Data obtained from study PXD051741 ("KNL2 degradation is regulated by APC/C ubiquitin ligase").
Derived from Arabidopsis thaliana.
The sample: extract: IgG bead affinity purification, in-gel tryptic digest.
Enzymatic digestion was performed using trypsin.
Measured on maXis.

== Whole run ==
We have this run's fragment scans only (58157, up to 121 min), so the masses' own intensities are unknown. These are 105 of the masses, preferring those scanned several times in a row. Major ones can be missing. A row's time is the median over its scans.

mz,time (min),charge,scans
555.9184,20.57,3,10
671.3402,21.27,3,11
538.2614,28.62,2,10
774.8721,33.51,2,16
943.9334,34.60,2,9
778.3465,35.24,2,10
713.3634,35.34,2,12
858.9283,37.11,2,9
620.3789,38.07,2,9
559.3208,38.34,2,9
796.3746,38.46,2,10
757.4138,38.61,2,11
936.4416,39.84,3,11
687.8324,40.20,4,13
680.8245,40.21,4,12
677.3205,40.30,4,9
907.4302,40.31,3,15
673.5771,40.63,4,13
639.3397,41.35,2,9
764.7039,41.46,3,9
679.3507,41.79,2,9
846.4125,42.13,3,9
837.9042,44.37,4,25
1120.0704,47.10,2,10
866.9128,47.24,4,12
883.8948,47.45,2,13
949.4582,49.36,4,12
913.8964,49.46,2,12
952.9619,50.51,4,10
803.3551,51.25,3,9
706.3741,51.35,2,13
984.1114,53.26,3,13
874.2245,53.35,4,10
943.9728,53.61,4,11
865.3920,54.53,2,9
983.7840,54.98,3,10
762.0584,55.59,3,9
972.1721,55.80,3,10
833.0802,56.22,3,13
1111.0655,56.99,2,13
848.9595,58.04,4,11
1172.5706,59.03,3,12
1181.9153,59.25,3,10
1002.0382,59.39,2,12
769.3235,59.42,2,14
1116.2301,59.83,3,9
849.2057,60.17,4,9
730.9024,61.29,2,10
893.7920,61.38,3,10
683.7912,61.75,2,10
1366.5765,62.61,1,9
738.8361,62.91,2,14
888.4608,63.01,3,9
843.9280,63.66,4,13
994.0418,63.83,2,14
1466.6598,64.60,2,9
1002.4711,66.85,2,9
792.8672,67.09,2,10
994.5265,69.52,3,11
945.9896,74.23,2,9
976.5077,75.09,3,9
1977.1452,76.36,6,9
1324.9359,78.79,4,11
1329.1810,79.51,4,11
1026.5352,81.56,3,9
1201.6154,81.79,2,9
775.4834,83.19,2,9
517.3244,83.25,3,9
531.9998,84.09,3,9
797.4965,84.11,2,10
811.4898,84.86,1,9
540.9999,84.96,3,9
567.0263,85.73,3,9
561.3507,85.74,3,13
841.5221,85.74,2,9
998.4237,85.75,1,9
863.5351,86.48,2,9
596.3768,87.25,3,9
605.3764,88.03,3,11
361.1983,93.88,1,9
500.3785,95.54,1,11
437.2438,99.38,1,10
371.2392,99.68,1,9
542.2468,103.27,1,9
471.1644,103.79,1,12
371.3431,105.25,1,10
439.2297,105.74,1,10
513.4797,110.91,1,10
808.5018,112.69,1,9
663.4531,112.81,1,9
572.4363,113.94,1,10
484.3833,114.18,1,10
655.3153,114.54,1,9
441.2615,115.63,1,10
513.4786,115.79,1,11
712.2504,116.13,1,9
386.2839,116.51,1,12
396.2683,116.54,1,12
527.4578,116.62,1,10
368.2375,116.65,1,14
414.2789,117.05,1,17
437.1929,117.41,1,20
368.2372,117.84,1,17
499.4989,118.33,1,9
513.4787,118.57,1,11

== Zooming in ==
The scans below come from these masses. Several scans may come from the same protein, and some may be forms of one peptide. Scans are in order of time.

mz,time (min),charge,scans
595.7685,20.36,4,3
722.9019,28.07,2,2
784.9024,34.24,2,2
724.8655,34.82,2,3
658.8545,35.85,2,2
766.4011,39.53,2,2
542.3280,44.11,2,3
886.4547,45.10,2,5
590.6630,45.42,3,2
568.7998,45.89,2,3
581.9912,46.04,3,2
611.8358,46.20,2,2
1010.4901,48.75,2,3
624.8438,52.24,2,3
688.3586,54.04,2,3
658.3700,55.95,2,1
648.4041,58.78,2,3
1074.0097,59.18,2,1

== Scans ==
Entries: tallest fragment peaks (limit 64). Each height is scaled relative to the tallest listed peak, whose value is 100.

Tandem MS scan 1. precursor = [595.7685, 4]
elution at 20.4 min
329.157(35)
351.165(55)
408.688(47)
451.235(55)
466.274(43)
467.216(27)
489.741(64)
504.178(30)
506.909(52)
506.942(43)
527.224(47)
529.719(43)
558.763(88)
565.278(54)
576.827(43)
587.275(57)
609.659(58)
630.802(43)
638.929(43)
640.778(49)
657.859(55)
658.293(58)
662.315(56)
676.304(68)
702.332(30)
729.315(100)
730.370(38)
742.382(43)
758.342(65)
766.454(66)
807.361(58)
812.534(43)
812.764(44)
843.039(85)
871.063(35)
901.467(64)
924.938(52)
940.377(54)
Top candidate: NLEEGSHPVEN[+0.9840]GKGDGGHGGFER [0.65] / N[+0.9840]LEEGSHPVENGKGDGGHGGFER [0.05]
Protein: Brefeldin A-inhibited guanine nucleotide-exchange protein 3 (BIG3, Q9LPC5), if the peptide is right
Peak annotations, assuming the first:
329.157(35) none
351.165(55) none
408.688(47) y8²⁺
451.235(55) y3
466.274(43) none
467.216(27) none
489.741(64) none
504.178(30) none
506.909(52) none
506.942(43) none
527.224(47) none
529.719(43) none
558.763(88) y11²⁺
565.278(54) y5
576.827(43) none
587.275(57) y12²⁺
609.659(58) none
630.802(43) none
638.929(43) none
640.778(49) none
657.859(55) none
658.293(58) none
662.315(56) none
676.304(68) none
702.332(30) y6
729.315(100) none
730.370(38) none
742.382(43) none
758.342(65) none
766.454(66) none
807.361(58) y16²⁺
812.534(43) none
812.764(44) none
843.039(85) none
871.063(35) none
901.467(64) none
924.938(52) none
940.377(54) none

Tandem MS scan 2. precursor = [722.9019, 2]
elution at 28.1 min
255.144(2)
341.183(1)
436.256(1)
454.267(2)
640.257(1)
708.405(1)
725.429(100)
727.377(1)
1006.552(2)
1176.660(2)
Top candidate: KQDLSGTISPSLAK [0.60]
Protein: Receptor-like kinase TMK3 (TMK3, Q9SIT1), if the peptide is right
Peak annotations: nothing assigned

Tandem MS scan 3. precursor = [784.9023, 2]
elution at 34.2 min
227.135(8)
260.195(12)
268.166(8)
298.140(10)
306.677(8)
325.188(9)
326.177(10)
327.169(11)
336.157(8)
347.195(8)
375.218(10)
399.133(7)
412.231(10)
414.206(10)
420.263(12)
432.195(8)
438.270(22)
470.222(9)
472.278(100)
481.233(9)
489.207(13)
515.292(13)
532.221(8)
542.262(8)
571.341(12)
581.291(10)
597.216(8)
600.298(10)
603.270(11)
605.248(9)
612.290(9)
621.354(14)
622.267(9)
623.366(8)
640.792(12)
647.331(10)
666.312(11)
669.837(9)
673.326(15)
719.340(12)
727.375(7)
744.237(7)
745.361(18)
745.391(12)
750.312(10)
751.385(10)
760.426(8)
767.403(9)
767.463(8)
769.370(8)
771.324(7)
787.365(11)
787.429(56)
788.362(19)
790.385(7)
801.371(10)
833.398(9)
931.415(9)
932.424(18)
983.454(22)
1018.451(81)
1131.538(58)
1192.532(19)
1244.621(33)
Top candidate: NPLLISGEANENAAR [0.90]
Protein: Protein translocase subunit SECA2, chloroplastic (SECA2, D8WUA4)
Peak annotations:
227.135(8) none
260.195(12) none
268.166(8) none
298.140(10) none
306.677(8) none
325.188(9) b3
326.177(10) none
327.169(11) none
336.157(8) none
347.195(8) none
375.218(10) none
399.133(7) none
412.231(10) none
414.206(10) y4-NH3
420.263(12) b4-H2O
432.195(8) none
438.270(22) b4
470.222(9) none
472.278(100) none
481.233(9) none
489.207(13) none
515.292(13) none
532.221(8) none
542.262(8) y5-H2O
571.341(12) none
581.291(10) none
597.216(8) none
600.298(10) none
603.270(11) none
605.248(9) none
612.290(9) none
621.354(14) b6-NH3
622.267(9) none
623.366(8) none
640.792(12) none
647.331(10) none
666.312(11) none
669.837(9) none
673.326(15) none
719.340(12) none
727.375(7) none
744.237(7) none
745.361(18) y7
745.391(12) none
750.312(10) none
751.385(10) none
760.426(8) none
767.403(9) none
767.463(8) none
769.370(8) none
771.324(7) none
787.365(11) none
787.429(56) none
788.362(19) none
790.385(7) none
801.371(10) none
833.398(9) none
931.415(9) y9
932.424(18) none
983.454(22) none
1018.451(81) y10
1131.538(58) y11
1192.532(19) none
1244.621(33) y12

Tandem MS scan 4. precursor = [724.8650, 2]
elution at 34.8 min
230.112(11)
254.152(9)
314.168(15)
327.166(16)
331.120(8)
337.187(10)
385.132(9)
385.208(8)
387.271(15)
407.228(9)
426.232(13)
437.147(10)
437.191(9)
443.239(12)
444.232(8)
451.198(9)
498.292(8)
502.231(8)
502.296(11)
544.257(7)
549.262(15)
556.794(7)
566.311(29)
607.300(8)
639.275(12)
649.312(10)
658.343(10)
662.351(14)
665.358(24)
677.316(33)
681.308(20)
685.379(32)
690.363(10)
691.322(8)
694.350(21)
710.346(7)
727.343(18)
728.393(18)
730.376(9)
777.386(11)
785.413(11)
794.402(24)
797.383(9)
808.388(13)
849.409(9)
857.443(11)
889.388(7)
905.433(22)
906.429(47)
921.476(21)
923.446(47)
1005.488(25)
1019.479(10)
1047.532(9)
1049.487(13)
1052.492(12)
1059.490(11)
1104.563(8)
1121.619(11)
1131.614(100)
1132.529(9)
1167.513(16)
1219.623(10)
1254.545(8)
Top candidate: ATATVVPQHWQPN [0.99]
Protein: Topless-related protein 3 (TPR3, Q84JM4)
Peak annotations:
230.112(11) y2
254.152(9) none
314.168(15) none
327.166(16) b4-H2O
331.120(8) none
337.187(10) none
385.132(9) none
385.208(8) none
387.271(15) none
407.228(9) none
426.232(13) b5-H2O
437.147(10) none
437.191(9) none
443.239(12) none
444.232(8) b9-H2O²⁺
451.198(9) none
498.292(8) none
502.231(8) none
502.296(11) none
544.257(7) y4
549.262(15) none
556.794(7) none
566.311(29) none
607.300(8) none
639.275(12) none
649.312(10) none
658.343(10) none
662.351(14) none
665.358(24) none
677.316(33) none
681.308(20) y5
685.379(32) none
690.363(10) none
691.322(8) none
694.350(21) none
710.346(7) none
727.343(18) none
728.393(18) none
730.376(9) none
777.386(11) none
785.413(11) none
794.402(24) none
797.383(9) none
808.388(13) none
849.409(9) none
857.443(11) none
889.388(7) y7-NH3
905.433(22) none
906.429(47) y7
921.476(21) none
923.446(47) none
1005.488(25) y8
1019.479(10) none
1047.532(9) none
1049.487(13) none
1052.492(12) none
1059.490(11) none
1104.563(8) y9
1121.619(11) none
1131.614(100) none
1132.529(9) none
1167.513(16) none
1219.623(10) b11
1254.545(8) none

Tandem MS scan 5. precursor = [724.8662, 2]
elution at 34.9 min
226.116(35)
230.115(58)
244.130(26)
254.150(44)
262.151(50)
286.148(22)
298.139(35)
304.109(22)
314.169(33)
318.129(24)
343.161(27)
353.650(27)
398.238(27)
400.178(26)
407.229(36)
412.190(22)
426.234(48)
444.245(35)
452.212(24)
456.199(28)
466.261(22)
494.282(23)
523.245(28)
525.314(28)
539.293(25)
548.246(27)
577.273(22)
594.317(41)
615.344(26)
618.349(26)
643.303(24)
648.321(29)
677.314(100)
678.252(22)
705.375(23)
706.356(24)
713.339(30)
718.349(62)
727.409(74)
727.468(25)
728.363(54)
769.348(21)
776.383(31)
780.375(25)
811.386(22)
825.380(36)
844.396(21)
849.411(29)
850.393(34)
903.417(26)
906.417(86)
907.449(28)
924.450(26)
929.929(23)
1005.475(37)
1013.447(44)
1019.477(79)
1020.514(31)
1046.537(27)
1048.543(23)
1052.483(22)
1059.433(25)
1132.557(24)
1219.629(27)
Same precursor as scan 4 and at about the same time. The peaks in common include that scan's b11, y2, y7 and y8.
Top candidate: ATATVVPQHWQPN [0.60]
Protein: Topless-related protein 3 (TPR3, Q84JM4), if the peptide is right
Peak annotations:
226.116(35) b3-H2O
230.115(58) y2
244.130(26) b3
254.150(44) none
262.151(50) none
286.148(22) none
298.139(35) none
304.109(22) none
314.169(33) none
318.129(24) none
343.161(27) none
353.650(27) none
398.238(27) none
400.178(26) none
407.229(36) none
412.190(22) none
426.234(48) b5-H2O
444.245(35) b5
452.212(24) none
456.199(28) none
466.261(22) none
494.282(23) none
523.245(28) none
525.314(28) none
539.293(25) none
548.246(27) none
577.273(22) none
594.317(41) none
615.344(26) none
618.349(26) none
643.303(24) none
648.321(29) none
677.314(100) none
678.252(22) none
705.375(23) none
706.356(24) none
713.339(30) none
718.349(62) none
727.409(74) none
727.468(25) none
728.363(54) none
769.348(21) none
776.383(31) none
780.375(25) none
811.386(22) none
825.380(36) none
844.396(21) none
849.411(29) none
850.393(34) none
903.417(26) none
906.417(86) y7
907.449(28) none
924.450(26) none
929.929(23) none
1005.475(37) y8
1013.447(44) none
1019.477(79) none
1020.514(31) none
1046.537(27) none
1048.543(23) none
1052.483(22) none
1059.433(25) none
1132.557(24) none
1219.629(27) b11

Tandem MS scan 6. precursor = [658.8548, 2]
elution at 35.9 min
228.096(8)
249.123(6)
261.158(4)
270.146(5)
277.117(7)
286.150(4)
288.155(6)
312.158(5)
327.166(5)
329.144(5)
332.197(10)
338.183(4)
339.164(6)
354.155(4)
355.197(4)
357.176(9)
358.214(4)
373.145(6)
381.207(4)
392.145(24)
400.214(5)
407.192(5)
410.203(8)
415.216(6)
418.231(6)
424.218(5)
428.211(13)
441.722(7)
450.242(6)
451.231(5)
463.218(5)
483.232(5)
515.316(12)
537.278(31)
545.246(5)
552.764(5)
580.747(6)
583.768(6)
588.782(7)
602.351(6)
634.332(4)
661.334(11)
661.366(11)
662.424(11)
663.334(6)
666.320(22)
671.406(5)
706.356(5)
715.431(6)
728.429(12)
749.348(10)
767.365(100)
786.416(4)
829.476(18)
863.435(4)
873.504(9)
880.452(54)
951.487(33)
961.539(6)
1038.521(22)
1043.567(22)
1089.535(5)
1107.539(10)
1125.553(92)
Top candidate: QDLSGTISPSLAK [0.90]
Protein: Receptor-like kinase TMK3 (TMK3, Q9SIT1)
Peak annotations:
228.096(8) none
249.123(6) none
261.158(4) none
270.146(5) none
277.117(7) none
286.150(4) none
288.155(6) none
312.158(5) none
327.166(5) none
329.144(5) none
332.197(10) none
338.183(4) none
339.164(6) b3-H2O
354.155(4) none
355.197(4) none
357.176(9) b3
358.214(4) y7²⁺
373.145(6) none
381.207(4) none
392.145(24) none
400.214(5) none
407.192(5) none
410.203(8) none
415.216(6) none
418.231(6) none
424.218(5) none
428.211(13) none
441.722(7) none
450.242(6) none
451.231(5) none
463.218(5) none
483.232(5) none
515.316(12) y5
537.278(31) none
545.246(5) none
552.764(5) none
580.747(6) none
583.768(6) none
588.782(7) none
602.351(6) y6
634.332(4) none
661.334(11) none
661.366(11) none
662.424(11) none
663.334(6) none
666.320(22) none
671.406(5) none
706.356(5) none
715.431(6) y7
728.429(12) none
749.348(10) none
767.365(100) none
786.416(4) none
829.476(18) none
863.435(4) none
873.504(9) y9
880.452(54) none
951.487(33) none
961.539(6) none
1038.521(22) none
1043.567(22) none
1089.535(5) none
1107.539(10) none
1125.553(92) none

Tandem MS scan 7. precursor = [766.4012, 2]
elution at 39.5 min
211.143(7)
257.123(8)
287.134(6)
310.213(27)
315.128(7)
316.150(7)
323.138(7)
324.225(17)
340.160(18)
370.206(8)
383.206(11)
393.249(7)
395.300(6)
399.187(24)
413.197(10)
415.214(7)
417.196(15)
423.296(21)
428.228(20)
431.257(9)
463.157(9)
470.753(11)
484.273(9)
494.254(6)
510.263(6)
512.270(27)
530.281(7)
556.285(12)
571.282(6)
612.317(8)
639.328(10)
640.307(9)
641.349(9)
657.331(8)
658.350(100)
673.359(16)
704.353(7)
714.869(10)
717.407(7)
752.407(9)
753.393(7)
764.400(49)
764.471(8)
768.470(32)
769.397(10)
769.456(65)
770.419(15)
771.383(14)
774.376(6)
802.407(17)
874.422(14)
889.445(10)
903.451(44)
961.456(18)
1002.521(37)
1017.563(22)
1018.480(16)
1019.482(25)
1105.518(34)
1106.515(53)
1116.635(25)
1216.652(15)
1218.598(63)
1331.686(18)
Top candidate: DTVTLVTEGNANIGK [0.99]
Protein: a variant or close relative of Receptor-like kinase TMK3 (TMK3, Q9SIT1)
Peak annotations:
211.143(7) none
257.123(8) none
287.134(6) none
310.213(27) none
315.128(7) none
316.150(7) b3
323.138(7) none
324.225(17) none
340.160(18) none
370.206(8) none
383.206(11) none
393.249(7) none
395.300(6) none
399.187(24) b4-H2O
413.197(10) none
415.214(7) none
417.196(15) b4
423.296(21) none
428.228(20) none
431.257(9) y4
463.157(9) none
470.753(11) none
484.273(9) none
494.254(6) none
510.263(6) none
512.270(27) b5-H2O
530.281(7) b5
556.285(12) none
571.282(6) none
612.317(8) none
639.328(10) none
640.307(9) none
641.349(9) none
657.331(8) none
658.350(100) none
673.359(16) y7
704.353(7) none
714.869(10) none
717.407(7) none
752.407(9) none
753.393(7) none
764.400(49) none
764.471(8) none
768.470(32) none
769.397(10) none
769.456(65) none
770.419(15) none
771.383(14) none
774.376(6) none
802.407(17) y8
874.422(14) none
889.445(10) none
903.451(44) y9
961.456(18) none
1002.521(37) y10
1017.563(22) none
1018.480(16) none
1019.482(25) none
1105.518(34) none
1106.515(53) none
1116.635(25) none
1216.652(15) y12
1218.598(63) none
1331.686(18) none

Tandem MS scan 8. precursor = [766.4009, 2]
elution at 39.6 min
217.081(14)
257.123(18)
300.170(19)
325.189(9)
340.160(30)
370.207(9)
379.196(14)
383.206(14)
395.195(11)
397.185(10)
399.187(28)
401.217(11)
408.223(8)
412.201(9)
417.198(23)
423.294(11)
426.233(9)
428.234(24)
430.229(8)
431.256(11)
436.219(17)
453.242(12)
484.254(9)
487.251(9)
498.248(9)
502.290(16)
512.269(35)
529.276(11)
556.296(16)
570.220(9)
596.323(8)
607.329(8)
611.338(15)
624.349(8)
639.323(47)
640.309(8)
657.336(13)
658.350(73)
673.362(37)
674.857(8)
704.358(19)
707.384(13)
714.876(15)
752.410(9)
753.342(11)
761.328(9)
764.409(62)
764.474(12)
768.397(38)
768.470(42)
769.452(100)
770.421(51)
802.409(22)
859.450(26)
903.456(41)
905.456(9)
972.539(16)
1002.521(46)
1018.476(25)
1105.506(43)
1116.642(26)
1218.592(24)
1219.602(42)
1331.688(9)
The same precursor as scan 7 and at about the same time. Shared peaks include scan 7's b4, y4, y7, y8, y9 and y10.
Top candidate: DTVTLVTEGNANIGK [0.99]
Protein: a variant or close relative of Receptor-like kinase TMK3 (TMK3, Q9SIT1)
Peak annotations:
217.081(14) b2
257.123(18) none
300.170(19) none
325.189(9) none
340.160(30) none
370.207(9) none
379.196(14) none
383.206(14) none
395.195(11) none
397.185(10) none
399.187(28) b4-H2O
401.217(11) none
408.223(8) none
412.201(9) none
417.198(23) b4
423.294(11) none
426.233(9) none
428.234(24) none
430.229(8) none
431.256(11) y4
436.219(17) none
453.242(12) none
484.254(9) none
487.251(9) none
498.248(9) none
502.290(16) y5
512.269(35) b5-H2O
529.276(11) none
556.296(16) none
570.220(9) none
596.323(8) none
607.329(8) none
611.338(15) b6-H2O
624.349(8) none
639.323(47) none
640.309(8) none
657.336(13) none
658.350(73) none
673.362(37) y7
674.857(8) none
704.358(19) none
707.384(13) none
714.876(15) none
752.410(9) none
753.342(11) none
761.328(9) none
764.409(62) none
764.474(12) none
768.397(38) none
768.470(42) none
769.452(100) none
770.421(51) none
802.409(22) y8
859.450(26) b8
903.456(41) y9
905.456(9) none
972.539(16) none
1002.521(46) y10
1018.476(25) none
1105.506(43) none
1116.642(26) none
1218.592(24) none
1219.602(42) none
1331.688(9) none

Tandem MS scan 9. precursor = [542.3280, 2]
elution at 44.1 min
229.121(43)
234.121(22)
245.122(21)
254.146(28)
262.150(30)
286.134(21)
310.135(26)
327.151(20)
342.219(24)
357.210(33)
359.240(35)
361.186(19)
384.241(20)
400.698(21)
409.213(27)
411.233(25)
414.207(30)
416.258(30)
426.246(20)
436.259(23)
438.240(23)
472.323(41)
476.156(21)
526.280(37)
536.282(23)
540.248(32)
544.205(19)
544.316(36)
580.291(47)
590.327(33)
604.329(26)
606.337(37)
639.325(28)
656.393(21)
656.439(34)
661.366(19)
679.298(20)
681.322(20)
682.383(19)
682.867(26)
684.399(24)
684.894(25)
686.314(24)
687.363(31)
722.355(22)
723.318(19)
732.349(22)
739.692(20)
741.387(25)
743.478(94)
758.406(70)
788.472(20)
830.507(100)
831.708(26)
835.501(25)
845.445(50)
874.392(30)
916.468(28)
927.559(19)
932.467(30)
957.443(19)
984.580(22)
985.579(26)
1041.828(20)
Top candidate: VGPSSLALLAR [0.99]
Protein: Protein translocase subunit SECA2, chloroplastic (SECA2, D8WUA4)
Peak annotations:
229.121(43) none
234.121(22) none
245.122(21) none
254.146(28) b3
262.150(30) none
286.134(21) none
310.135(26) none
327.151(20) none
342.219(24) none
357.210(33) none
359.240(35) y3
361.186(19) none
384.241(20) none
400.698(21) none
409.213(27) none
411.233(25) none
414.207(30) none
416.258(30) none
426.246(20) none
436.259(23) none
438.240(23) none
472.323(41) y4
476.156(21) none
526.280(37) none
536.282(23) none
540.248(32) none
544.205(19) none
544.316(36) none
580.291(47) none
590.327(33) none
604.329(26) none
606.337(37) none
639.325(28) none
656.393(21) none
656.439(34) y6
661.366(19) none
679.298(20) none
681.322(20) none
682.383(19) none
682.867(26) none
684.399(24) none
684.894(25) none
686.314(24) none
687.363(31) none
722.355(22) none
723.318(19) none
732.349(22) none
739.692(20) none
741.387(25) none
743.478(94) y7
758.406(70) none
788.472(20) none
830.507(100) y8
831.708(26) none
835.501(25) none
845.445(50) none
874.392(30) none
916.468(28) none
927.559(19) y9
932.467(30) none
957.443(19) none
984.580(22) y10
985.579(26) y10+i
1041.828(20) none

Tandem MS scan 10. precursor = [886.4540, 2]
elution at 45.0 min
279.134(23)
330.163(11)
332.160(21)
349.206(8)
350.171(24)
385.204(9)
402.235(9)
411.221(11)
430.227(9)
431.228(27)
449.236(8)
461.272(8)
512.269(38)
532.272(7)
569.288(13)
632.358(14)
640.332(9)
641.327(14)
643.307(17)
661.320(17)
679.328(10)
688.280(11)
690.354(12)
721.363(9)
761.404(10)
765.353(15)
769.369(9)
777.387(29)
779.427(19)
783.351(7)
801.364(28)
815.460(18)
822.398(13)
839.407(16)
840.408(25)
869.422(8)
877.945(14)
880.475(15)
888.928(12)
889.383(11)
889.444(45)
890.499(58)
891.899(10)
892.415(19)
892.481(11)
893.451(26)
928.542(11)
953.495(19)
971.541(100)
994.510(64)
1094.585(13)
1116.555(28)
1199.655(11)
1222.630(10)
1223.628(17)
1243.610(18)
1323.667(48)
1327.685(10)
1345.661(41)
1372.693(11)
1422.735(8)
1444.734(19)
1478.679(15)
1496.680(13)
Top candidate: ITNDEDLPIEGDTIVK [0.90]
Protein: Protein translocase subunit SECA2, chloroplastic (SECA2, D8WUA4)
Peak annotations:
279.134(23) none
330.163(11) none
332.160(21) none
349.206(8) none
350.171(24) none
385.204(9) none
402.235(9) none
411.221(11) none
430.227(9) none
431.228(27) none
449.236(8) none
461.272(8) none
512.269(38) none
532.272(7) none
569.288(13) none
632.358(14) y6
640.332(9) none
641.327(14) none
643.307(17) none
661.320(17) none
679.328(10) none
688.280(11) b6
690.354(12) none
721.363(9) none
761.404(10) y7
765.353(15) none
769.369(9) none
777.387(29) none
779.427(19) none
783.351(7) b7-H2O
801.364(28) b7
815.460(18) none
822.398(13) none
839.407(16) none
840.408(25) none
869.422(8) none
877.945(14) precursor-NH3²⁺
880.475(15) none
888.928(12) none
889.383(11) none
889.444(45) none
890.499(58) none
891.899(10) none
892.415(19) none
892.481(11) none
893.451(26) none
928.542(11) none
953.495(19) none
971.541(100) y9
994.510(64) none
1094.585(13) none
1116.555(28) none
1199.655(11) y11
1222.630(10) none
1223.628(17) none
1243.610(18) none
1323.667(48) none
1327.685(10) none
1345.661(41) none
1372.693(11) none
1422.735(8) none
1444.734(19) none
1478.679(15) none
1496.680(13) none

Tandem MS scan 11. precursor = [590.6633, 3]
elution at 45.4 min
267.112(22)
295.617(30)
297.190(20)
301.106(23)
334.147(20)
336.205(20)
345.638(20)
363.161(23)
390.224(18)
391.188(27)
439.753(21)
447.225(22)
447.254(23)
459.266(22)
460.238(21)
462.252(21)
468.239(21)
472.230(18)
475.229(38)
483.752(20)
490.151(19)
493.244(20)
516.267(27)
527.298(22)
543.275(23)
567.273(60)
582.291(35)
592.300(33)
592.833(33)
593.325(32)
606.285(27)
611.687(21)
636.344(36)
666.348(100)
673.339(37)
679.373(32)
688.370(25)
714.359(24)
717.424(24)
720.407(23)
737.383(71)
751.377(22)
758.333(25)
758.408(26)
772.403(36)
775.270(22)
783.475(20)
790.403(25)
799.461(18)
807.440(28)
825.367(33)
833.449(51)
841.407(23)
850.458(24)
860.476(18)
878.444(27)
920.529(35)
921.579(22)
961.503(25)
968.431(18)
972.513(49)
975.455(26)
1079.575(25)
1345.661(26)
Top candidate: ILVVHETQLAVFDASK [0.90]
Protein: Topless-related protein 3 (TPR3, Q84JM4)
Peak annotations:
267.112(22) none
295.617(30) none
297.190(20) none
301.106(23) none
334.147(20) none
336.205(20) internal VVH
345.638(20) none
363.161(23) none
390.224(18) none
391.188(27) none
439.753(21) none
447.225(22) none
447.254(23) none
459.266(22) none
460.238(21) none
462.252(21) none
468.239(21) none
472.230(18) none
475.229(38) none
483.752(20) none
490.151(19) none
493.244(20) none
516.267(27) none
527.298(22) none
543.275(23) none
567.273(60) y5
582.291(35) none
592.300(33) none
592.833(33) none
593.325(32) none
606.285(27) none
611.687(21) none
636.344(36) none
666.348(100) y6
673.339(37) y12²⁺
679.373(32) none
688.370(25) none
714.359(24) y13-NH3²⁺
717.424(24) none
720.407(23) none
737.383(71) y7
751.377(22) none
758.333(25) none
758.408(26) none
772.403(36) y14²⁺
775.270(22) none
783.475(20) none
790.403(25) none
799.461(18) none
807.440(28) none
825.367(33) none
833.449(51) y8-NH3
841.407(23) none
850.458(24) y8
860.476(18) none
878.444(27) none
920.529(35) b8
921.579(22) none
961.503(25) y9-NH3
968.431(18) none
972.513(49) none
975.455(26) none
1079.575(25) y10
1345.661(26) y12

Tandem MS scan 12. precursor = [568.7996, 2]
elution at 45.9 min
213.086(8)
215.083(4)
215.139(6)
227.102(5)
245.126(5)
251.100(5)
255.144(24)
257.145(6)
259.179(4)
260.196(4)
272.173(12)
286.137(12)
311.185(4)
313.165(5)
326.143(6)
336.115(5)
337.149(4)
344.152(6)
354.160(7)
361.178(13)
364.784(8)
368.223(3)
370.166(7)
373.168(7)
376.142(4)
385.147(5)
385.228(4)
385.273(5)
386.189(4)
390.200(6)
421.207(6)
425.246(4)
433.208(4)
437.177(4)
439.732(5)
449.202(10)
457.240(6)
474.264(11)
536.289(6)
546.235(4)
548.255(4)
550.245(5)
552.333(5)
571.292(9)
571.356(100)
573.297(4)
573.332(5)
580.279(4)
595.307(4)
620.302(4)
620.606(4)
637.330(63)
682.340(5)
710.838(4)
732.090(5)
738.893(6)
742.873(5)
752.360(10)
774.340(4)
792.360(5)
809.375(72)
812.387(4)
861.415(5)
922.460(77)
Top candidate: TLIGDYLGER [0.99]
Protein: Brefeldin A-inhibited guanine nucleotide-exchange protein 3 (BIG3, Q9LPC5) (or a close relative)
Peak annotations:
213.086(8) none
215.083(4) none
215.139(6) b2
227.102(5) none
245.126(5) none
251.100(5) none
255.144(24) none
257.145(6) none
259.179(4) none
260.196(4) none
272.173(12) none
286.137(12) internal IGD
311.185(4) none
313.165(5) none
326.143(6) none
336.115(5) internal GDY
337.149(4) none
344.152(6) y3-NH3
354.160(7) none
361.178(13) y3
364.784(8) none
368.223(3) none
370.166(7) none
373.168(7) none
376.142(4) none
385.147(5) none
385.228(4) none
385.273(5) none
386.189(4) none
390.200(6) none
421.207(6) none
425.246(4) none
433.208(4) none
437.177(4) none
439.732(5) none
449.202(10) internal IGDY
457.240(6) y4-NH3
474.264(11) y4
536.289(6) none
546.235(4) none
548.255(4) none
550.245(5) none
552.333(5) none
571.292(9) none
571.356(100) none
573.297(4) none
573.332(5) none
580.279(4) none
595.307(4) none
620.302(4) y5-NH3
620.606(4) none
637.330(63) y5
682.340(5) none
710.838(4) none
732.090(5) none
738.893(6) none
742.873(5) none
752.360(10) y6
774.340(4) none
792.360(5) y7-NH3
809.375(72) y7
812.387(4) none
861.415(5) none
922.460(77) y8

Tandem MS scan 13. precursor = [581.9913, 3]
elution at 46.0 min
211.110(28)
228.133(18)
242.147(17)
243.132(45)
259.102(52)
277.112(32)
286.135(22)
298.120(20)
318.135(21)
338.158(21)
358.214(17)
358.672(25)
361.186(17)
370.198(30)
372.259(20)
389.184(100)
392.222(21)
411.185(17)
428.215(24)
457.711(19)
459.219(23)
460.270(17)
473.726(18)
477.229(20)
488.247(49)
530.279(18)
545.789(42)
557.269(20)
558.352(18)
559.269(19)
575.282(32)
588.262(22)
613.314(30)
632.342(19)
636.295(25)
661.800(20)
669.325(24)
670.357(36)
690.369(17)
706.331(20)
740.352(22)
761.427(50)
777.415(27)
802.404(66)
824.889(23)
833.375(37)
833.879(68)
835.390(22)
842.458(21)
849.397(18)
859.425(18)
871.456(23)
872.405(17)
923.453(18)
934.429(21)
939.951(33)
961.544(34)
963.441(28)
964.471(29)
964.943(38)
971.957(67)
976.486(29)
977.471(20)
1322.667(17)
Top candidate: LELQEGISIFNQKPK [0.90]
Protein: Brefeldin A-inhibited guanine nucleotide-exchange protein 3 (BIG3, Q9LPC5)
Peak annotations:
211.110(28) none
228.133(18) none
242.147(17) y4-NH3²⁺
243.132(45) b2
259.102(52) none
277.112(32) none
286.135(22) none
298.120(20) none
318.135(21) none
338.158(21) none
358.214(17) none
358.672(25) none
361.186(17) none
370.198(30) none
372.259(20) y3
389.184(100) none
392.222(21) none
411.185(17) none
428.215(24) none
457.711(19) none
459.219(23) none
460.270(17) none
473.726(18) none
477.229(20) none
488.247(49) none
530.279(18) none
545.789(42) none
557.269(20) none
558.352(18) none
559.269(19) none
575.282(32) none
588.262(22) none
613.314(30) b5
632.342(19) none
636.295(25) none
661.800(20) none
669.325(24) none
670.357(36) none
690.369(17) none
706.331(20) none
740.352(22) none
761.427(50) y6
777.415(27) none
802.404(66) none
824.889(23) none
833.375(37) none
833.879(68) none
835.390(22) none
842.458(21) none
849.397(18) none
859.425(18) none
871.456(23) none
872.405(17) none
923.453(18) none
934.429(21) none
939.951(33) none
961.544(34) y8
963.441(28) none
964.471(29) none
964.943(38) none
971.957(67) none
976.486(29) none
977.471(20) none
1322.667(17) none

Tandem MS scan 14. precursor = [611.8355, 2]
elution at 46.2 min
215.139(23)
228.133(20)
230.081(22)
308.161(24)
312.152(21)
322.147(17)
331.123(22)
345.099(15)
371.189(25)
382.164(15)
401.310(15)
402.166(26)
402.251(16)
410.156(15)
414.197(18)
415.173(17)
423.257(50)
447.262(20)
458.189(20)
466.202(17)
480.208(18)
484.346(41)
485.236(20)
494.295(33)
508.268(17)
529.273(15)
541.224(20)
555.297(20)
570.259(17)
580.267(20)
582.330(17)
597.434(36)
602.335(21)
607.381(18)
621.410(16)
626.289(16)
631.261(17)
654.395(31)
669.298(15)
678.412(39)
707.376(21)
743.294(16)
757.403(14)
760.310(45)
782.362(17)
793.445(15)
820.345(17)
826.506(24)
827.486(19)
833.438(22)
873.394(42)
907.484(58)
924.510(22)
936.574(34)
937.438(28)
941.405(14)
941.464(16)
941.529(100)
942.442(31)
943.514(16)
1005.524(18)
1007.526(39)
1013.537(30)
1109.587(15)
Top candidate: LTTNDALAYLK [0.99]
Protein: Paired amphipathic helix protein Sin3-like 3 (SNL3, O48686) (or a close relative)
Peak annotations:
215.139(23) b2
228.133(20) none
230.081(22) none
308.161(24) none
312.152(21) none
322.147(17) none
331.123(22) none
345.099(15) none
371.189(25) none
382.164(15) none
401.310(15) none
402.166(26) none
402.251(16) none
410.156(15) none
414.197(18) none
415.173(17) none
423.257(50) y3
447.262(20) none
458.189(20) none
466.202(17) none
480.208(18) none
484.346(41) none
485.236(20) none
494.295(33) y4
508.268(17) none
529.273(15) none
541.224(20) none
555.297(20) y10²⁺
570.259(17) none
580.267(20) none
582.330(17) none
597.434(36) none
602.335(21) none
607.381(18) y5
621.410(16) none
626.289(16) none
631.261(17) none
654.395(31) none
669.298(15) none
678.412(39) y6
707.376(21) none
743.294(16) none
757.403(14) none
760.310(45) none
782.362(17) none
793.445(15) y7
820.345(17) none
826.506(24) none
827.486(19) none
833.438(22) none
873.394(42) none
907.484(58) y8
924.510(22) none
936.574(34) none
937.438(28) none
941.405(14) none
941.464(16) none
941.529(100) none
942.442(31) none
943.514(16) none
1005.524(18) none
1007.526(39) none
1013.537(30) none
1109.587(15) y10

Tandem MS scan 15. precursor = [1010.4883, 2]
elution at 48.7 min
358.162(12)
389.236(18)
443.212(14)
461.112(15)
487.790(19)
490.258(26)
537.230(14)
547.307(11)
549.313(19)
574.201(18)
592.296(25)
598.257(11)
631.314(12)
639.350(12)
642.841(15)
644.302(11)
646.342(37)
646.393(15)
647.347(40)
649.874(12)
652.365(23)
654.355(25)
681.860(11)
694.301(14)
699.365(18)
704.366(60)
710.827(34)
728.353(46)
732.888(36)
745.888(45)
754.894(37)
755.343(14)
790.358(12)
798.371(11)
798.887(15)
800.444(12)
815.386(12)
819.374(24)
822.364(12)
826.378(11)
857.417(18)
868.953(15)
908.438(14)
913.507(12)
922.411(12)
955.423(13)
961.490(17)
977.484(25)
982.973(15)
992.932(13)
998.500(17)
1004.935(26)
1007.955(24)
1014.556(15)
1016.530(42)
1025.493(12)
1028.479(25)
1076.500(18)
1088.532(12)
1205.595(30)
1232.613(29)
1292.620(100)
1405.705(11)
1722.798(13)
Top candidate: NAIDSNISLDDDTVASIEK [0.90]
Protein: a variant or close relative of Receptor-like kinase TMK3 (TMK3, Q9SIT1)
Peak annotations:
358.162(12) none
389.236(18) y3
443.212(14) none
461.112(15) none
487.790(19) none
490.258(26) none
537.230(14) none
547.307(11) y5
549.313(19) none
574.201(18) none
592.296(25) none
598.257(11) b6-NH3
631.314(12) none
639.350(12) none
642.841(15) none
644.302(11) none
646.342(37) none
646.393(15) none
647.347(40) none
649.874(12) none
652.365(23) none
654.355(25) none
681.860(11) none
694.301(14) none
699.365(18) none
704.366(60) none
710.827(34) none
728.353(46) b7
732.888(36) none
745.888(45) none
754.894(37) none
755.343(14) none
790.358(12) none
798.371(11) b8-NH3
798.887(15) none
800.444(12) none
815.386(12) b8
819.374(24) none
822.364(12) none
826.378(11) none
857.417(18) none
868.953(15) none
908.438(14) none
913.507(12) none
922.411(12) none
955.423(13) none
961.490(17) none
977.484(25) y9
982.973(15) none
992.932(13) none
998.500(17) none
1004.935(26) none
1007.955(24) none
1014.556(15) none
1016.530(42) none
1025.493(12) b10-H2O
1028.479(25) none
1076.500(18) none
1088.532(12) none
1205.595(30) y11
1232.613(29) none
1292.620(100) y12
1405.705(11) y13
1722.798(13) none

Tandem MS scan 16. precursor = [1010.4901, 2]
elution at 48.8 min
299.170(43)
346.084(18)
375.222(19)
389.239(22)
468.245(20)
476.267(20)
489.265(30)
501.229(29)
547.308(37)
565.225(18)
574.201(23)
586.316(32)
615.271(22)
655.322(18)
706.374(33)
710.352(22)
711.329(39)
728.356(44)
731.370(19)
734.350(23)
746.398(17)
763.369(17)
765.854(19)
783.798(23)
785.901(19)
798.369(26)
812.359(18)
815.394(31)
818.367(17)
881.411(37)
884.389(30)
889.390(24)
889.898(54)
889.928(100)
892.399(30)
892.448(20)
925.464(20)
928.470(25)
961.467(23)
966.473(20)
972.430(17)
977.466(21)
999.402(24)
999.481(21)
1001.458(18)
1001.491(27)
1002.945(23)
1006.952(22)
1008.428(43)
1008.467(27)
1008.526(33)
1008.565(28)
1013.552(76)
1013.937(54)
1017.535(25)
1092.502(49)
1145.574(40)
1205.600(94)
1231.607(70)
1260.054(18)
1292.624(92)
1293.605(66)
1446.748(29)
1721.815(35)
The same precursor as scan 15 and at about the same time. The peaks in common include that scan's b7, b8, y3, y5, y9, y11 and y12.
Top candidate: NAIDSNISLDDDTVASIEK [0.99]
Protein: a variant or close relative of Receptor-like kinase TMK3 (TMK3, Q9SIT1)
Peak annotations:
299.170(43) b3
346.084(18) internal DDD
375.222(19) none
389.239(22) y3
468.245(20) none
476.267(20) y4
489.265(30) none
501.229(29) b5
547.308(37) y5
565.225(18) none
574.201(23) none
586.316(32) none
615.271(22) b6
655.322(18) none
706.374(33) none
710.352(22) b7-H2O
711.329(39) b7-NH3
728.356(44) b7
731.370(19) none
734.350(23) none
746.398(17) none
763.369(17) none
765.854(19) none
783.798(23) none
785.901(19) none
798.369(26) b8-NH3
812.359(18) none
815.394(31) b8
818.367(17) none
881.411(37) none
884.389(30) none
889.390(24) none
889.898(54) none
889.928(100) none
892.399(30) none
892.448(20) none
925.464(20) none
928.470(25) b9
961.467(23) none
966.473(20) none
972.430(17) none
977.466(21) y9
999.402(24) none
999.481(21) none
1001.458(18) none
1001.491(27) precursor-H2O²⁺
1002.945(23) none
1006.952(22) none
1008.428(43) none
1008.467(27) none
1008.526(33) none
1008.565(28) none
1013.552(76) none
1013.937(54) none
1017.535(25) none
1092.502(49) y10
1145.574(40) none
1205.600(94) y11
1231.607(70) none
1260.054(18) none
1292.624(92) y12
1293.605(66) none
1446.748(29) none
1721.815(35) y16

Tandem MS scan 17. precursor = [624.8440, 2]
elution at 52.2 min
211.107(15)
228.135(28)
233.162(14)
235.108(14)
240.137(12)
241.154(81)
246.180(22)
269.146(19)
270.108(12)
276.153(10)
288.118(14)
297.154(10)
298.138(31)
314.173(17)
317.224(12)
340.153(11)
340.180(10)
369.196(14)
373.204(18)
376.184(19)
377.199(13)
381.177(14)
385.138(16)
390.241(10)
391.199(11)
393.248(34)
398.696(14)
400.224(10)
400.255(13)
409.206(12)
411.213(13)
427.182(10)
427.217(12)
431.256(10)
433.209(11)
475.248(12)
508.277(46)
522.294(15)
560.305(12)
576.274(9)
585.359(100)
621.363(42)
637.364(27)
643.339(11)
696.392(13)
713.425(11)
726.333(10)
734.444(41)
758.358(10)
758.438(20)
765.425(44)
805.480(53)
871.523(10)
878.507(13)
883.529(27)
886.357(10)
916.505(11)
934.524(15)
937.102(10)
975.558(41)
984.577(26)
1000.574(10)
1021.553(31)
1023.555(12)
Top candidate: LNSEAIIDFVK [0.99]
Protein: Brefeldin A-inhibited guanine nucleotide-exchange protein 3 (BIG3, Q9LPC5) (or a close relative)
Peak annotations:
211.107(15) b2-NH3
228.135(28) b2
233.162(14) none
235.108(14) none
240.137(12) none
241.154(81) none
246.180(22) y2
269.146(19) none
270.108(12) internal SEA-H2O
276.153(10) none
288.118(14) internal SEA
297.154(10) b3-H2O
298.138(31) b3-NH3
314.173(17) internal EAI
317.224(12) none
340.153(11) none
340.180(10) none
369.196(14) none
373.204(18) none
376.184(19) internal IDF
377.199(13) none
381.177(14) none
385.138(16) none
390.241(10) none
391.199(11) none
393.248(34) y3
398.696(14) none
400.224(10) none
400.255(13) none
409.206(12) none
411.213(13) none
427.182(10) b4-NH3
427.217(12) none
431.256(10) none
433.209(11) none
475.248(12) none
508.277(46) y4
522.294(15) none
560.305(12) none
576.274(9) none
585.359(100) none
621.363(42) y5
637.364(27) none
643.339(11) none
696.392(13) none
713.425(11) none
726.333(10) none
734.444(41) y6
758.358(10) none
758.438(20) none
765.425(44) none
805.480(53) y7
871.523(10) none
878.507(13) none
883.529(27) none
886.357(10) none
916.505(11) y8-H2O
934.524(15) y8
937.102(10) none
975.558(41) none
984.577(26) none
1000.574(10) none
1021.553(31) y9
1023.555(12) none

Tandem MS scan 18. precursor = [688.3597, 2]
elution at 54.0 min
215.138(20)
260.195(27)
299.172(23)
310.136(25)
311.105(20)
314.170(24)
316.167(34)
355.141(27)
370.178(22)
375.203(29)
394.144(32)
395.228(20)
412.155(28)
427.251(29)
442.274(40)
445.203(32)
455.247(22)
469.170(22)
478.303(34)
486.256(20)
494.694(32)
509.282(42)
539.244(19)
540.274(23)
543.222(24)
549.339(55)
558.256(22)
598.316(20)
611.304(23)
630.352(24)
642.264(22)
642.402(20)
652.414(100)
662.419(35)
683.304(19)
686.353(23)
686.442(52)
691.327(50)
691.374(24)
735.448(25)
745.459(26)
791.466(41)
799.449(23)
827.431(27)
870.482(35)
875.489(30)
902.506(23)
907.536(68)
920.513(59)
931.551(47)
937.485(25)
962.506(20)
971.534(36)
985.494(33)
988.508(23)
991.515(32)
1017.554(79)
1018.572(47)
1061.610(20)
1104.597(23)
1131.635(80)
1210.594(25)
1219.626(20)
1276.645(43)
Top candidate: VGDSPEEIAAFLK [0.99]
Protein: Brefeldin A-inhibited guanine nucleotide-exchange protein 3 (BIG3, Q9LPC5)
Peak annotations:
215.138(20) none
260.195(27) y2
299.172(23) none
310.136(25) none
311.105(20) none
314.170(24) internal EIA
316.167(34) none
355.141(27) none
370.178(22) none
375.203(29) none
394.144(32) none
395.228(20) none
412.155(28) none
427.251(29) none
442.274(40) none
445.203(32) none
455.247(22) none
469.170(22) none
478.303(34) y4
486.256(20) none
494.694(32) none
509.282(42) y9²⁺
539.244(19) none
540.274(23) none
543.222(24) none
549.339(55) y5
558.256(22) none
598.316(20) none
611.304(23) internal PEEIAA
630.352(24) none
642.264(22) none
642.402(20) none
652.414(100) none
662.419(35) y6
683.304(19) none
686.353(23) none
686.442(52) none
691.327(50) none
691.374(24) none
735.448(25) none
745.459(26) none
791.466(41) y7
799.449(23) none
827.431(27) none
870.482(35) none
875.489(30) none
902.506(23) y8-H2O
907.536(68) none
920.513(59) y8
931.551(47) none
937.485(25) none
962.506(20) none
971.534(36) none
985.494(33) none
988.508(23) none
991.515(32) none
1017.554(79) y9
1018.572(47) none
1061.610(20) none
1104.597(23) y10
1131.635(80) none
1210.594(25) none
1219.626(20) y11
1276.645(43) y12

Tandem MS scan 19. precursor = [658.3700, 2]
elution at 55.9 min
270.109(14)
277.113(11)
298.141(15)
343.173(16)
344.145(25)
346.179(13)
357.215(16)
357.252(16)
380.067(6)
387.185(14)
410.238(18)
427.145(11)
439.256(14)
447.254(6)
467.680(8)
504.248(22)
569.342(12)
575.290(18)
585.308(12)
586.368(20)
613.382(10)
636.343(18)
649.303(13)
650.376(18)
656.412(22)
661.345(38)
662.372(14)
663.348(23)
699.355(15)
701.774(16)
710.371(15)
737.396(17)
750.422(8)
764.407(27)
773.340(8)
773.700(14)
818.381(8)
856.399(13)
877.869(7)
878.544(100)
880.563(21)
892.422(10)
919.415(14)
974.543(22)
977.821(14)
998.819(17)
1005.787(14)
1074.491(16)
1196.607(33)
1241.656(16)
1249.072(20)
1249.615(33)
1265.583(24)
Top candidate: IDLPIQAFATAR [0.90]
Protein: Protein translocase subunit SECA2, chloroplastic (SECA2, D8WUA4)
Peak annotations:
270.109(14) none
277.113(11) none
298.141(15) none
343.173(16) none
344.145(25) none
346.179(13) none
357.215(16) none
357.252(16) none
380.067(6) none
387.185(14) none
410.238(18) none
427.145(11) none
439.256(14) b4
447.254(6) none
467.680(8) none
504.248(22) none
569.342(12) none
575.290(18) none
585.308(12) none
586.368(20) none
613.382(10) none
636.343(18) y6
649.303(13) none
650.376(18) none
656.412(22) none
661.345(38) none
662.372(14) none
663.348(23) none
699.355(15) none
701.774(16) none
710.371(15) none
737.396(17) none
750.422(8) none
764.407(27) y7
773.340(8) none
773.700(14) none
818.381(8) none
856.399(13) none
877.869(7) none
878.544(100) none
880.563(21) none
892.422(10) none
919.415(14) none
974.543(22) y9
977.821(14) none
998.819(17) none
1005.787(14) none
1074.491(16) none
1196.607(33) none
1241.656(16) none
1249.072(20) none
1249.615(33) none
1265.583(24) none

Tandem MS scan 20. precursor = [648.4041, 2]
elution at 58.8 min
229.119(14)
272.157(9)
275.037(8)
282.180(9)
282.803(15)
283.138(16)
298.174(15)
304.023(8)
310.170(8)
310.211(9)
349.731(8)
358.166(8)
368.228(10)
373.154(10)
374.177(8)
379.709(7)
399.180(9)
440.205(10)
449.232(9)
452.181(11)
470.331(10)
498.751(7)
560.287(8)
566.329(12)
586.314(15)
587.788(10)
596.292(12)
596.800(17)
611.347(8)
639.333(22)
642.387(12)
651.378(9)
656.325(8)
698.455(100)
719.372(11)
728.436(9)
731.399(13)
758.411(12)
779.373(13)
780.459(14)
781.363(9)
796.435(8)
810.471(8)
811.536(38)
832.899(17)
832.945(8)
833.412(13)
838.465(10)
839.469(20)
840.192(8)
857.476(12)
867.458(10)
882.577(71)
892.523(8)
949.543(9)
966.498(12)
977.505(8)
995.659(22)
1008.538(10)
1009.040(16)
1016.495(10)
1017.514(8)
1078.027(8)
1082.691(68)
Top candidate: NVSLALPVILTR [0.90]
Protein: Paired amphipathic helix protein Sin3-like 3 (SNL3, O48686)
Peak annotations:
229.119(14) none
272.157(9) none
275.037(8) none
282.180(9) internal ALP
282.803(15) none
283.138(16) b3-H2O
298.174(15) none
304.023(8) none
310.170(8) none
310.211(9) internal LPV
349.731(8) y6²⁺
358.166(8) none
368.228(10) none
373.154(10) none
374.177(8) none
379.709(7) none
399.180(9) none
440.205(10) none
449.232(9) none
452.181(11) none
470.331(10) none
498.751(7) none
560.287(8) none
566.329(12) none
586.314(15) none
587.788(10) none
596.292(12) none
596.800(17) none
611.347(8) none
639.333(22) none
642.387(12) none
651.378(9) none
656.325(8) none
698.455(100) y6
719.372(11) none
728.436(9) none
731.399(13) none
758.411(12) none
779.373(13) none
780.459(14) none
781.363(9) none
796.435(8) none
810.471(8) none
811.536(38) y7
832.899(17) none
832.945(8) none
833.412(13) none
838.465(10) none
839.469(20) none
840.192(8) none
857.476(12) none
867.458(10) none
882.577(71) y8
892.523(8) none
949.543(9) none
966.498(12) none
977.505(8) none
995.659(22) y9
1008.538(10) none
1009.040(16) none
1016.495(10) none
1017.514(8) none
1078.027(8) none
1082.691(68) y10

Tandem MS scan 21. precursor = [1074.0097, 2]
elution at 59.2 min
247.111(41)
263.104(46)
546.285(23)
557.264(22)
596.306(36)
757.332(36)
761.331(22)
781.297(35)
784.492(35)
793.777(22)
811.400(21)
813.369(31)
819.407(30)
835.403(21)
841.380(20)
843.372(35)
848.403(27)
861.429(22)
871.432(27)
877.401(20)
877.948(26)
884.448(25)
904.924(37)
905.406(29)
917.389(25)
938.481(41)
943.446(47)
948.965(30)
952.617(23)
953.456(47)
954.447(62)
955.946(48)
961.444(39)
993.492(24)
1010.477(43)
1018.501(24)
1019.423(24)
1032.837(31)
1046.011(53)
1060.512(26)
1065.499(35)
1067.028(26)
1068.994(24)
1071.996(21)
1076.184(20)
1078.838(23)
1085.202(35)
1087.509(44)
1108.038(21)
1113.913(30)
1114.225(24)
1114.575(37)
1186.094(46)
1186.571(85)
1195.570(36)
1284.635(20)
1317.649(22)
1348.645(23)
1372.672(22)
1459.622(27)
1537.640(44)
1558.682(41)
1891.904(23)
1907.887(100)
Top candidate: SSVLDGSESVVGSFEQAYTGK [0.60]
Protein: GYF domain-containing protein (C24_LOCUS2709, A0A5S9W2N9), if the peptide is right
Peak annotations:
247.111(41) none
263.104(46) none
546.285(23) none
557.264(22) none
596.306(36) none
757.332(36) b8-H2O
761.331(22) none
781.297(35) none
784.492(35) none
793.777(22) none
811.400(21) none
813.369(31) none
819.407(30) none
835.403(21) none
841.380(20) none
843.372(35) none
848.403(27) none
861.429(22) none
871.432(27) none
877.401(20) none
877.948(26) none
884.448(25) none
904.924(37) none
905.406(29) none
917.389(25) none
938.481(41) none
943.446(47) y8
948.965(30) none
952.617(23) none
953.456(47) none
954.447(62) none
955.946(48) none
961.444(39) b10
993.492(24) none
1010.477(43) none
1018.501(24) none
1019.423(24) none
1032.837(31) none
1046.011(53) none
1060.512(26) b11
1065.499(35) precursor-NH3²⁺
1067.028(26) none
1068.994(24) none
1071.996(21) none
1076.184(20) none
1078.838(23) none
1085.202(35) none
1087.509(44) y10
1108.038(21) none
1113.913(30) none
1114.225(24) none
1114.575(37) none
1186.094(46) none
1186.571(85) y11
1195.570(36) none
1284.635(20) none
1317.649(22) none
1348.645(23) none
1372.672(22) y13
1459.622(27) none
1537.640(44) none
1558.682(41) none
1891.904(23) none
1907.887(100) none

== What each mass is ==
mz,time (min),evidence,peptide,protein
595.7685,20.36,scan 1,NLEEGSHPVEN[+0.9840]GKGDGGHGGFER (uncertain),"BIG3, if the peptide is right"
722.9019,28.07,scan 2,KQDLSGTISPSLAK (uncertain),"TMK3, if the peptide is right"
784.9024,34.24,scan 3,NPLLISGEANENAAR,SECA2
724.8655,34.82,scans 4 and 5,ATATVVPQHWQPN,TPR3
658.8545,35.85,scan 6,QDLSGTISPSLAK,TMK3
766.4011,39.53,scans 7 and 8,DTVTLVTEGNANIGK,a variant or close relative of TMK3
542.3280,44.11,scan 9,VGPSSLALLAR,SECA2
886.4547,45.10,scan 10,ITNDEDLPIEGDTIVK,SECA2
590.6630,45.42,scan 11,ILVVHETQLAVFDASK,TPR3
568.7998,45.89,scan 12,TLIGDYLGER,BIG3 (or a close relative)
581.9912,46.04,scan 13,LELQEGISIFNQKPK,BIG3
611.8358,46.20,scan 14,LTTNDALAYLK,SNL3 (or a close relative)
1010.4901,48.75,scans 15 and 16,NAIDSNISLDDDTVASIEK,a variant or close relative of TMK3
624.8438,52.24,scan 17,LNSEAIIDFVK,BIG3 (or a close relative)
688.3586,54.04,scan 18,VGDSPEEIAAFLK,BIG3
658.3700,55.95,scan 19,IDLPIQAFATAR,SECA2
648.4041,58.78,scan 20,NVSLALPVILTR,SNL3
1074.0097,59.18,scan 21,SSVLDGSESVVGSFEQAYTGK (uncertain),"GYF domain-containing protein (A0A5S9W2N9), if the peptide is right"

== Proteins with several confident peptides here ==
- Scans 3, 9, 10 and 19: 4 peptides of Protein translocase subunit SECA2, chloroplastic (SECA2, D8WUA4). These scans cover residues 289-303, 470-481, 610-620 and 763-778 of its 1058 residues.
- Scans 4 and 11: 2 peptides of Topless-related protein 3 (TPR3, Q84JM4). These scans cover residues 793-805 and 967-982 of its 1108 residues. Scan 5 may belong here too.
- Scans 6, 7, 8, 15 and 16: 3 peptides of Receptor-like kinase TMK3 (TMK3, Q9SIT1) or of its close relatives. Scan 2 may belong here too.
- Scans 12, 13, 17 and 18: 4 peptides of Brefeldin A-inhibited guanine nucleotide-exchange protein 3 (BIG3, Q9LPC5). These scans cover residues 610-624, 636-648, 656-665 and 1072-1082 of its 1750 residues. 2 of the peptides could also come from a close relative. Scan 1 may belong here too.
- Scans 14 and 20: 2 peptides of Paired amphipathic helix protein Sin3-like 3 (SNL3, O48686). These scans cover residues 10-20 and 559-570 of its 1330 residues. 1 of the peptides could also come from a close relative.